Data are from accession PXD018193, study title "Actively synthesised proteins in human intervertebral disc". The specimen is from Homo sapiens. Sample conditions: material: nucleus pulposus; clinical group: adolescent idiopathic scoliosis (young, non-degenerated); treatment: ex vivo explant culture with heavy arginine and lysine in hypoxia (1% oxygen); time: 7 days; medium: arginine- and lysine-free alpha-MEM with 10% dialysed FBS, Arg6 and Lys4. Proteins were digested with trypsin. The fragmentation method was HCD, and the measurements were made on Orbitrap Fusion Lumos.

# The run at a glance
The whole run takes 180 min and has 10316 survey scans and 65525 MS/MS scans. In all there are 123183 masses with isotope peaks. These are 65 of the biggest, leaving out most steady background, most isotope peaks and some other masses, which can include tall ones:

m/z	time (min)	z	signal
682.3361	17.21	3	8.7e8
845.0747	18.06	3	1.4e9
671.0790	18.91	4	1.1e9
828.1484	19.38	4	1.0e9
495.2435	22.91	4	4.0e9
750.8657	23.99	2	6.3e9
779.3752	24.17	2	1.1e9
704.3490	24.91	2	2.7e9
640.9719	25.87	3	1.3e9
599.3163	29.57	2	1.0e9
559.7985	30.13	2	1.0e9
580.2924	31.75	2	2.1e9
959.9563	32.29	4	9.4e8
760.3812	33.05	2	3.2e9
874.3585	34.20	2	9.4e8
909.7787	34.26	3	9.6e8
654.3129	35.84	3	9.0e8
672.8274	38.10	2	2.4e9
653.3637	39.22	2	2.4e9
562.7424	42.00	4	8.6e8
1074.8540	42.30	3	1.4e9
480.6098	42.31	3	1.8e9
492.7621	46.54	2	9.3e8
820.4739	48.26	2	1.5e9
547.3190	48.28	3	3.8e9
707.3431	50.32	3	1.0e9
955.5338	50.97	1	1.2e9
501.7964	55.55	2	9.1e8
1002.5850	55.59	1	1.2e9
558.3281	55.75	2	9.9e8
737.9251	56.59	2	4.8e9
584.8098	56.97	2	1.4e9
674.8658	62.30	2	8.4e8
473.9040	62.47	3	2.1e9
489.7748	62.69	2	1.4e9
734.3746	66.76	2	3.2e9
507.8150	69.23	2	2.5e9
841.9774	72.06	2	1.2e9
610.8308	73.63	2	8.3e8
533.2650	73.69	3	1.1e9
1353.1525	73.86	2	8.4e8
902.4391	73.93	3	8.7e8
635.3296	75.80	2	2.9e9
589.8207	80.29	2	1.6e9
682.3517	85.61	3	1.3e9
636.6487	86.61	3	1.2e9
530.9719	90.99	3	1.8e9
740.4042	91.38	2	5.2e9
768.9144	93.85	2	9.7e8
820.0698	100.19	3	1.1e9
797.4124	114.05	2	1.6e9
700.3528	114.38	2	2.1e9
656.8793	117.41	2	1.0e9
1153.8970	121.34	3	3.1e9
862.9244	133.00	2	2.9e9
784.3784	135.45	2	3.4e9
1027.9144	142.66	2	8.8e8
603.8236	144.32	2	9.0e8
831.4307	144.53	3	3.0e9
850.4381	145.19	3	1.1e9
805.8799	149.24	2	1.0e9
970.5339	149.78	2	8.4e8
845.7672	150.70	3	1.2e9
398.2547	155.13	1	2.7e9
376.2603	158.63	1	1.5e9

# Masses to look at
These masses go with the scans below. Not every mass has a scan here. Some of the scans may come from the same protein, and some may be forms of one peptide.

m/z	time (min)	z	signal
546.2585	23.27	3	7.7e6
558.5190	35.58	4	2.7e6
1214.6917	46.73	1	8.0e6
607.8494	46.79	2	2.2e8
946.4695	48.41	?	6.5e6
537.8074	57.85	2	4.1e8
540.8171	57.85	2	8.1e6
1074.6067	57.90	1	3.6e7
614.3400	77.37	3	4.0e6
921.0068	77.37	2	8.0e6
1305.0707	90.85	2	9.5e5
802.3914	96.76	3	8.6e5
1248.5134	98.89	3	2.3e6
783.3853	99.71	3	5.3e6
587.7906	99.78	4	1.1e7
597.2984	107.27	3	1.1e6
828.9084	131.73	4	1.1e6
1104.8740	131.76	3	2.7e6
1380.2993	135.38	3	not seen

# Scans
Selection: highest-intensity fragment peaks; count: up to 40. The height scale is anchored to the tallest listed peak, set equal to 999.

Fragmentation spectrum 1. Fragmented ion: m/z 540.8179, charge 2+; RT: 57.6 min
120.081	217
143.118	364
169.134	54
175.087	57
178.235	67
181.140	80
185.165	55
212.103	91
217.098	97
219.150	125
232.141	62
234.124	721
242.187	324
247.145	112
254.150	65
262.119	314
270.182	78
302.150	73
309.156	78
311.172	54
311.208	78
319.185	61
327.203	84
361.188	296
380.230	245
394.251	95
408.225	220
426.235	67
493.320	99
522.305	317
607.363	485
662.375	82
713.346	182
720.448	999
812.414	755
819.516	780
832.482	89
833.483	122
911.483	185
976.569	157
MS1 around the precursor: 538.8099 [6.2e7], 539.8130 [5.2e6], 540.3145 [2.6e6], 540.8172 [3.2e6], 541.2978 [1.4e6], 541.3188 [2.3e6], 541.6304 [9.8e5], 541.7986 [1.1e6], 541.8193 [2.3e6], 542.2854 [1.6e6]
Ranked matches:
  NFVINVVNR(+6) 99%
Source protein: Collagen alpha-2(VI) chain (COL6A2, P12110)
Annotated peaks:
- 720.45: y6
- 819.52: y7
- 234.12: a2
- 607.36: y5
- 262.12: b2
- 361.19: b3
- 120.08: imm F
- 219.15: internal-FV-CO
- 247.15: internal-FV
- 493.32: y4
- 394.25: y3
- 327.20: internal-VIN
- 181.14: y1

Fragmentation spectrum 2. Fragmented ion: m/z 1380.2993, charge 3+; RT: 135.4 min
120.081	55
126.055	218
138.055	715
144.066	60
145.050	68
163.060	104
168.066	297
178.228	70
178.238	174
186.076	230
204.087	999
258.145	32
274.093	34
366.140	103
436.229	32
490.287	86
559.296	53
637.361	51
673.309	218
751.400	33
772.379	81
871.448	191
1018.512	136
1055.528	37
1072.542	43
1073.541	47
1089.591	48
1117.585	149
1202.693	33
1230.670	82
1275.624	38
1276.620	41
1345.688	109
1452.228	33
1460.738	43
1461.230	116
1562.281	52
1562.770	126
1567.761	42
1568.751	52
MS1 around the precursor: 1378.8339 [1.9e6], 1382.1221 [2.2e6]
Ranked matches:
  RC(cam)GALDVVFVIDSSESIGYTN(HexNAc2Hex5)FTLEK as its M+2 isotope 90%
Source protein: Collagen alpha-2(VI) chain (COL6A2, P12110)
Annotated peaks:
- 204.09: HexNAc oxonium
- 138.06: HexNAc fragment oxonium
- 168.07: HexNAc-2H2O oxonium
- 186.08: HexNAc-H2O oxonium
- 673.31: b6
- 871.45: b8
- 1117.59: b10
- 1018.51: b9
- 1562.77: Y1++ isotope
- 1461.23: Y0++ isotope
- 1345.69: b12
- 366.14: HexHexNAc oxonium
- 490.29: y4
- 1230.67: b11
- 772.38: b7
- 144.07: HexNAc fragment oxonium
- 120.08: imm F
- 559.30: b10++
- 1562.28: Y1++
- 637.36: y5
- 1089.59: a10
- 1073.54: y9 isotope
- 1460.74: Y0++
- 1072.54: y9
- 751.40: y6
- 258.15: y2-H2O
- 436.23: b8++

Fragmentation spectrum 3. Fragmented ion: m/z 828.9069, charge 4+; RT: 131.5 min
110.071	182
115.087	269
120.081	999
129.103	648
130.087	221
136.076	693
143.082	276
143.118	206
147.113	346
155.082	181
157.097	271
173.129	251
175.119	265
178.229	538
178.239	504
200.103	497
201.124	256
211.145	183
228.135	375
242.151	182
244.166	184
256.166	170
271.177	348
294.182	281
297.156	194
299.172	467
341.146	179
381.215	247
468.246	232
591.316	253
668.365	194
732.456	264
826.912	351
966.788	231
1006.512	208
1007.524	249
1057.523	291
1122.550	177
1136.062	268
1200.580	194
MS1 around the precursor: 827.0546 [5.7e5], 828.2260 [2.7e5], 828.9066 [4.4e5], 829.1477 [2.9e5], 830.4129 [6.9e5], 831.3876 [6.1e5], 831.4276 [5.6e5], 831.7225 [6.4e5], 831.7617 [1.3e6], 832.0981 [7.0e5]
Ranked matches:
  (carb)-VGVVQYSHEGTFEAIQLDDERIDSLSSFK 35%
Source protein: Collagen alpha-2(VI) chain (COL6A2, P12110), if the peptide is right
Annotated peaks:
- 120.08: imm F
- 136.08: imm Y
- 129.10: y1-H2O
- 200.10: b2
- 299.17: b3
- 228.14: internal-VQ
- 826.91: y14++
- 271.18: a3
- 147.11: y1
- 1057.52: y28+++
- 294.18: y2
- 143.08: b1
- 157.10: internal-GV
- 115.09: a1
- 1136.06: y20++
- 201.12: internal-SL
- 591.32: y10++
- 173.13: internal-SL-CO
- 381.22: y3
- 468.25: y4
- 130.09: y1-NH3
- 668.37: y6
- 110.07: imm H
- 242.15: internal-IQ
- 256.17: internal-GVV

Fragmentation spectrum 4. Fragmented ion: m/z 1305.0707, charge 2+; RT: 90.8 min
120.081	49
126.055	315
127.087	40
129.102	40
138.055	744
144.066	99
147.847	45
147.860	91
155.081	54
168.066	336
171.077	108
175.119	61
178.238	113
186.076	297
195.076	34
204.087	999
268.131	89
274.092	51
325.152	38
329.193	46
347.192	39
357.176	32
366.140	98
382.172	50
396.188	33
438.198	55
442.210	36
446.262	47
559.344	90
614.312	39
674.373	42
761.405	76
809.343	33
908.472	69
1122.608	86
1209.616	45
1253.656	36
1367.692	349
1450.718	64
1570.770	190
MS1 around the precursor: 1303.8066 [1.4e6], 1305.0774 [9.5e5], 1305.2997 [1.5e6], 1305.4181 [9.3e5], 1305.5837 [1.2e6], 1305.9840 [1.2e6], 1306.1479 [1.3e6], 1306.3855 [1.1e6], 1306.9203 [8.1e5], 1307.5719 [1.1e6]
Ranked matches:
  N(HexNAc3Hex3Fuc1)MTLFSDLVAEK 90%
Source protein: Collagen alpha-2(VI) chain (COL6A2, P12110)
Annotated peaks:
- 204.09: HexNAc oxonium
- 138.06: HexNAc fragment oxonium
- 1367.69: Y0
- 168.07: HexNAc-2H2O oxonium
- 186.08: HexNAc-H2O oxonium
- 1570.77: Y1
- 144.07: HexNAc fragment oxonium
- 366.14: HexHexNAc oxonium
- 559.34: y5
- 1122.61: y10
- 761.41: y7
- 908.47: y8
- 120.08: imm F
- 446.26: y4
- 674.37: y6
- 129.10: y1-H2O
- 347.19: y3
- 1253.66: y11
- 442.21: b4-H2O
- 809.34: b7

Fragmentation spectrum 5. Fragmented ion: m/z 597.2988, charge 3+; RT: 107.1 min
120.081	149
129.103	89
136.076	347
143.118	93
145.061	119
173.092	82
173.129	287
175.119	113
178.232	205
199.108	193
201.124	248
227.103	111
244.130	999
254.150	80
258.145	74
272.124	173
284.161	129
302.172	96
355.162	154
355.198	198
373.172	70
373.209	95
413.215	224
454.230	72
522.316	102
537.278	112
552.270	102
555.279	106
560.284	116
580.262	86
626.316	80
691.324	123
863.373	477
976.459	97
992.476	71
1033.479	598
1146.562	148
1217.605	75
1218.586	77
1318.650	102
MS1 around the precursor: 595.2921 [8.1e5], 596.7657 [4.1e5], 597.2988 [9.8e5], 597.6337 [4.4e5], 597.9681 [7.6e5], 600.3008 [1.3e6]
Ranked matches:
  (cam)-DVTVTAIGIGDMFHEK 65%
  D(cam)VTVTAIGIGDMFHEK 5%
Localization is not certain.
Source protein: Collagen alpha-2(VI) chain (COL6A2, P12110), if the peptide is right
Annotated peaks (best match):
- 244.13: a2
- 1033.48: y9
- 863.37: y7
- 173.13: internal-VT-CO
- 201.12: internal-VT
- 413.22: y3
- 272.12: b2
- 355.16: b3-H2O
- 120.08: imm F
- 1146.56: y10
- 284.16: internal-TVT-H2O
- 691.32: y5
- 145.06: a1
- 560.28: y4
- 555.28: b5-H2O
- 1318.65: y12
- 976.46: y8
- 302.17: internal-TVT
- 373.21: internal-TVTA
- 129.10: y1-H2O
- 173.09: internal-TA
- 626.32: b6-H2O
- 1217.61: y11
- 258.15: y2-H2O
- 454.23: b4-H2O
- 373.17: b3

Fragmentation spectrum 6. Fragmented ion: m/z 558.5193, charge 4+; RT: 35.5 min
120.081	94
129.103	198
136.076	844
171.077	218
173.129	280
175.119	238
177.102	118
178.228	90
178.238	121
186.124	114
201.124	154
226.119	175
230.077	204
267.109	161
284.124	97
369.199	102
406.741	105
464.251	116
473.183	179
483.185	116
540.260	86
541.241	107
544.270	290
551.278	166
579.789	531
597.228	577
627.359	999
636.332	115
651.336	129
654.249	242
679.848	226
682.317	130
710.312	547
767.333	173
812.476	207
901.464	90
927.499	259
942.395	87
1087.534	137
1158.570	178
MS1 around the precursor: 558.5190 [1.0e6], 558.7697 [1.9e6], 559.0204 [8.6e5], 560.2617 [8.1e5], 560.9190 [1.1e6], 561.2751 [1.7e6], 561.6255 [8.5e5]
Ranked matches:
  HESENLYSIAC(cam)DK(cam)PQQVR 90%
Source protein: Collagen alpha-2(VI) chain (COL6A2, P12110)
Annotated peaks:
- 627.36: y5
- 136.08: imm Y
- 597.23: b5
- 710.31: b6
- 579.79: y9++
- 544.27: y8++
- 173.13: internal-SI-CO
- 927.50: y7
- 175.12: y1
- 679.85: y11++
- 812.48: y6
- 1158.57: y9
- 226.12: internal-PQ
- 267.11: b2
- 201.12: internal-SI
- 1087.53: y8
- 682.32: a6
- 464.25: y7++
- 483.19: b4
- 636.33: y10++
- 406.74: y6++
- 942.40: b8-H2O

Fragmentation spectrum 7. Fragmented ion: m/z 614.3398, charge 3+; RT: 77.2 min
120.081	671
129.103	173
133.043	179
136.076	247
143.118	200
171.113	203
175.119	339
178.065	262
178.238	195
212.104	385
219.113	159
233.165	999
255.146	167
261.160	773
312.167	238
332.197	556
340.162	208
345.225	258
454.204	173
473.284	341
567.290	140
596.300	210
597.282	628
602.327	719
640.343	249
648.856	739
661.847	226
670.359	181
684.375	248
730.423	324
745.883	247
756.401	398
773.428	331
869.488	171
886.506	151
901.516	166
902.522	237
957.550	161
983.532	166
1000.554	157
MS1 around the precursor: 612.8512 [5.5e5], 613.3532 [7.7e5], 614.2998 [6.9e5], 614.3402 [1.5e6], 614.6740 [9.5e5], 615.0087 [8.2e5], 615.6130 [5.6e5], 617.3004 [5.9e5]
Ranked matches:
  LFAVAPNQNLK(carb)EQGLR 90%
Source protein: Collagen alpha-2(VI) chain (COL6A2, P12110)
Annotated peaks:
- 233.17: a2
- 261.16: b2
- 602.33: y5
- 120.08: imm F
- 332.20: b3
- 756.40: y6-NH3
- 212.10: internal-PN
- 473.28: y4
- 175.12: y1
- 773.43: y6
- 345.23: y3
- 661.85: y11-NH3++
- 340.16: internal-PNQ
- 171.11: internal-AV
- 143.12: internal-AV-CO
- 670.36: y11++
- 454.20: internal-PNQN
- 869.49: y7-NH3
- 983.53: y8-NH3
- 219.11: internal-FA
- 1000.55: y8
- 886.51: y7
- 567.29: internal-PNQNL

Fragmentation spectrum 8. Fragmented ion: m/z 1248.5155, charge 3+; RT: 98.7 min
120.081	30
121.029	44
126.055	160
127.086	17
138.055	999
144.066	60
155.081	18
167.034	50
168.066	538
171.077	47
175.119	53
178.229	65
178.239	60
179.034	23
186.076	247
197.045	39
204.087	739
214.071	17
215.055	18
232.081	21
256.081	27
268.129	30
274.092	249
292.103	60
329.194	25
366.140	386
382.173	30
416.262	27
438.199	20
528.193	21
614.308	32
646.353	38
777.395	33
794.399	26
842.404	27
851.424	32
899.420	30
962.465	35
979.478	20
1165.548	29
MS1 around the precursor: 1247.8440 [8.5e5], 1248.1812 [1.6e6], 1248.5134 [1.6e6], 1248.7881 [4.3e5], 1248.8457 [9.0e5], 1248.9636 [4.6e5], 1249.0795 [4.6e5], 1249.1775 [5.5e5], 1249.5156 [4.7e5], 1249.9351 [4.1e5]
Ranked matches: not identified

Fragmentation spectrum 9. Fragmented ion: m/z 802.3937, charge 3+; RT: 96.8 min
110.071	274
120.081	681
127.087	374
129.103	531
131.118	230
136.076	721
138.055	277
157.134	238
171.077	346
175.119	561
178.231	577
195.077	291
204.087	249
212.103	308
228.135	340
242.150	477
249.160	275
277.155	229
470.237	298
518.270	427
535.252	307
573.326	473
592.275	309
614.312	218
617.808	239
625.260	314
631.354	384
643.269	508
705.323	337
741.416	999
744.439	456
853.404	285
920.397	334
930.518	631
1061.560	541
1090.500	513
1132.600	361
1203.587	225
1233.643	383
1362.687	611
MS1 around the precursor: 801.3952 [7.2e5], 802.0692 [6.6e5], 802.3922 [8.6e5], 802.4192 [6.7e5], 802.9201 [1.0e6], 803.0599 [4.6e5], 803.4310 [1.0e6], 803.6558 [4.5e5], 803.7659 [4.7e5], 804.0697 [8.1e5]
Ranked matches:
  ALC(cam)DRDVTVTAIGIGDMFH(cam)EK 35%
  ALC(cam)DRDVTVTAIGIGDMFHE(cam)K 5%
Localization is not certain.
Source protein: Collagen alpha-2(VI) chain (COL6A2, P12110), if the peptide is right
Annotated peaks (best match):
- 120.08: imm F
- 129.10: y1-H2O
- 1090.50: y9
- 920.40: y7
- 470.24: y3
- 110.07: imm H
- 157.13: a2
- 1203.59: y10

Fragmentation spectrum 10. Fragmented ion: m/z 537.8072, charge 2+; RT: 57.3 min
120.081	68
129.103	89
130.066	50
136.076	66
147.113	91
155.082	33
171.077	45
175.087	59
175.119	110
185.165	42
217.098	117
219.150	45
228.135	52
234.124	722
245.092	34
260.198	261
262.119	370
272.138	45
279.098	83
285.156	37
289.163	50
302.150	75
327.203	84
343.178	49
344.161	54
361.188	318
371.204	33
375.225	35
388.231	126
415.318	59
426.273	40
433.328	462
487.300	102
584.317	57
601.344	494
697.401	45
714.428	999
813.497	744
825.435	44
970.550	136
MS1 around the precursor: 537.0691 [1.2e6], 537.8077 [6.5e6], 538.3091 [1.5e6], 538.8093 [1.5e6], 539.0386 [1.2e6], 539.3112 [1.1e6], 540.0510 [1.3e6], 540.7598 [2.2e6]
Compared with scan 1, this peptide measures about 6.02 Da lighter. Shared peaks include that scan's b2 and b3. Shifted by that mass: scan 1's y1 to 175.12, y3 to 388.23, y4 to 487.30, y5 to 601.34, y6 to 714.43.
Ranked matches:
  NFVINVVNR 99%
Source protein: Collagen alpha-2(VI) chain (COL6A2, P12110)
Annotated peaks:
- 714.43: y6
- 813.50: y7
- 234.12: a2
- 601.34: y5
- 262.12: b2
- 361.19: b3
- 388.23: y3
- 175.12: y1
- 487.30: y4
- 327.20: internal-VIN
- 120.08: imm F
- 584.32: y5-NH3
- 344.16: b3-NH3
- 228.14: internal-IN
- 289.16: y2
- 343.18: b3-H2O
- 697.40: y6-NH3
- 272.14: y2-NH3
- 426.27: internal-VINV
- 245.09: b2-NH3
- 371.20: y3-NH3

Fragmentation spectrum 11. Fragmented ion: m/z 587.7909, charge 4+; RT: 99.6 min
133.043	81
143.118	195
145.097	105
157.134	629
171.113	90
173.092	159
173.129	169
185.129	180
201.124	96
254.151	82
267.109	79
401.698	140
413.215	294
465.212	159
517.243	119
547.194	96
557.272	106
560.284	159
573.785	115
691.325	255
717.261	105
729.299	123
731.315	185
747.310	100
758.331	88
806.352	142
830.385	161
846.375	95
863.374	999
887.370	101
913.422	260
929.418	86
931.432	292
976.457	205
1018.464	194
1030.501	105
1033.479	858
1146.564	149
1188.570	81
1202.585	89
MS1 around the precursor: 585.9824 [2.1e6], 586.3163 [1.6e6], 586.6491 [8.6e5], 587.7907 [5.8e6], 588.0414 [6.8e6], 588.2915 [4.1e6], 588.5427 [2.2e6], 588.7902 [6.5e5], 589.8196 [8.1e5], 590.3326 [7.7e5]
Ranked matches:
  ALC(cam)DRDVTVTAIGIGDMFHEK 99%
Source protein: Collagen alpha-2(VI) chain (COL6A2, P12110)
Annotated peaks:
- 863.37: y7
- 1033.48: y9
- 157.13: a2
- 413.22: y3
- 931.43: b8
- 913.42: b8-H2O
- 691.33: y5
- 976.46: y8
- 143.12: internal-IG-CO
- 731.32: b6
- 185.13: b2
- 173.13: internal-VT-CO
- 830.39: b7
- 560.28: y4
- 173.09: internal-TA
- 1146.56: y10
- 806.35: y6
- 517.24: y9++
- 573.79: y10++
- 557.27: b10-H2O++
- 145.10: internal-TA-CO
- 1030.50: b9
- 201.12: internal-VT
- 547.19: internal-C(cam)DRD
- 171.11: internal-IG
- 1202.59: b11
- 133.04: imm C(cam)
- 267.11: internal-HE

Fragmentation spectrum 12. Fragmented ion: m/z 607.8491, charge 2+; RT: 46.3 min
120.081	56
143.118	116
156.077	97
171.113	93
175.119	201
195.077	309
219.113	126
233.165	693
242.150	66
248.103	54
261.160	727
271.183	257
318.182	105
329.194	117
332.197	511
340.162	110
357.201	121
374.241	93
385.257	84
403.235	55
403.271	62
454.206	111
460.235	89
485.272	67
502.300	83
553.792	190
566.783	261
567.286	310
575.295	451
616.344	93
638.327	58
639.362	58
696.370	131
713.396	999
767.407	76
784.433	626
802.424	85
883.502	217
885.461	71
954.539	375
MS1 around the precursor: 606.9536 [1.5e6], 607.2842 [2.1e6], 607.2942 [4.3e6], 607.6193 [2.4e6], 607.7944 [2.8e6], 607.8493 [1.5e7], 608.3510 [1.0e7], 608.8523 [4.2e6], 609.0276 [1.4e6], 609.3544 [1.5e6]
Against scan 7, the neutral mass is about 626.31 Da lighter. Shared peaks include scan 7's b2 and b3. Shifted by that mass, divided by the ion's charge: scan 7's y8 to 374.24 (y3 here), y11++ to 357.20 (y6++ here).
Ranked matches:
  LFAVAPNQNLK 99%
Source protein: Collagen alpha-2(VI) chain (COL6A2, P12110)
Annotated peaks:
- 713.40: b7
- 261.16: b2
- 233.17: a2
- 784.43: y7
- 332.20: b3
- 954.54: y9
- 567.29: internal-PNQNL
- 883.50: y8
- 696.37: b7-NH3
- 219.11: internal-FA
- 357.20: y6++
- 143.12: internal-AV-CO
- 454.21: internal-PNQN
- 340.16: internal-PNQ
- 318.18: internal-FAV
- 374.24: y3
- 171.11: internal-AV
- 616.34: y5
- 502.30: b5
- 767.41: y7-NH3
- 485.27: y4-NH3
- 242.15: internal-AVA
- 120.08: imm F

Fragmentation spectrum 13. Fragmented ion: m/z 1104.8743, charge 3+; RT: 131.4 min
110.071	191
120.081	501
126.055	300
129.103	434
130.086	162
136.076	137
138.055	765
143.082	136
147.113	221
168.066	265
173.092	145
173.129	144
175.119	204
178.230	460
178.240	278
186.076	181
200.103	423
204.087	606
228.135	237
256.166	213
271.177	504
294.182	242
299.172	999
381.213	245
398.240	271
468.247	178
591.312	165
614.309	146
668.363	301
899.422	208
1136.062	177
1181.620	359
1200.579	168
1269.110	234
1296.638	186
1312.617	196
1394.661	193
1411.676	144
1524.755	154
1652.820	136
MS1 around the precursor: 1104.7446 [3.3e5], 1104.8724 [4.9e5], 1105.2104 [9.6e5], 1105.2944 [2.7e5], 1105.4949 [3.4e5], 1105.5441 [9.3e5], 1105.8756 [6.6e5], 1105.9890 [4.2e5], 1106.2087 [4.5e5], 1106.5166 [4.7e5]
Ranked matches:
  (carb)-VGVVQYSHEGTFEAIQLDDERIDSLSSFK 85%
Source protein: Collagen alpha-2(VI) chain (COL6A2, P12110)
Annotated peaks:
- 299.17: b3
- 271.18: a3
- 120.08: imm F
- 129.10: y1-H2O
- 200.10: b2
- 1181.62: y10
- 668.36: y6
- 398.24: b4
- 381.21: y3
- 294.18: y2
- 228.14: internal-VQ
- 1269.11: y22++
- 147.11: y1
- 256.17: internal-GVV
- 1312.62: y23++
- 110.07: imm H
- 1296.64: y11
- 468.25: y4
- 1136.06: y20++
- 591.31: y10++
- 130.09: y1-NH3
- 1524.76: y13
- 1411.68: y12
- 136.08: imm Y
- 143.08: b1
- 1652.82: y14

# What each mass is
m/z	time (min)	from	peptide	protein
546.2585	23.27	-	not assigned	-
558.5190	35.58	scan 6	HESENLYSIAC(cam)DK(cam)PQQVR	COL6A2
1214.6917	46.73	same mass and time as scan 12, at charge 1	LFAVAPNQNLK	COL6A2
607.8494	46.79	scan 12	LFAVAPNQNLK	COL6A2
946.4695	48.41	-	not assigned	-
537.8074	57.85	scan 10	NFVINVVNR	COL6A2
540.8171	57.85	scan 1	NFVINVVNR(+6)	COL6A2
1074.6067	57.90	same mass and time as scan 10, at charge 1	NFVINVVNR	COL6A2
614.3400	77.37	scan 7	LFAVAPNQNLK(carb)EQGLR	COL6A2
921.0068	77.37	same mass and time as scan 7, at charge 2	LFAVAPNQNLK(carb)EQGLR	COL6A2
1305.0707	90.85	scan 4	N(HexNAc3Hex3Fuc1)MTLFSDLVAEK	COL6A2
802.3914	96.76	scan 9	ALC(cam)DRDVTVTAIGIGDMFH(cam)EK (only a guess)	COL6A2, if the peptide is right
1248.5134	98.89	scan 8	not assigned	-
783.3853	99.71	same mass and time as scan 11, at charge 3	ALC(cam)DRDVTVTAIGIGDMFHEK	COL6A2
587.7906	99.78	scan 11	ALC(cam)DRDVTVTAIGIGDMFHEK	COL6A2
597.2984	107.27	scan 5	(cam)-DVTVTAIGIGDMFHEK (uncertain)	COL6A2, if the peptide is right
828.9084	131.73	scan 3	(carb)-VGVVQYSHEGTFEAIQLDDERIDSLSSFK (only a guess)	COL6A2, if the peptide is right
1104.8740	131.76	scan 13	(carb)-VGVVQYSHEGTFEAIQLDDERIDSLSSFK	COL6A2
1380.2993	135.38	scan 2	RC(cam)GALDVVFVIDSSESIGYTN(HexNAc2Hex5)FTLEK as its M+2 isotope	COL6A2

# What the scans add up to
- Scans 1, 2, 4, 6, 7, 10, 11, 12 and 13: 8 peptides of Collagen alpha-2(VI) chain (COL6A2, P12110). These scans cover residues 187-202, 610-644, 660-688 and 746-796 of its 1019 residues. Scans 3, 5 and 9 may belong here too.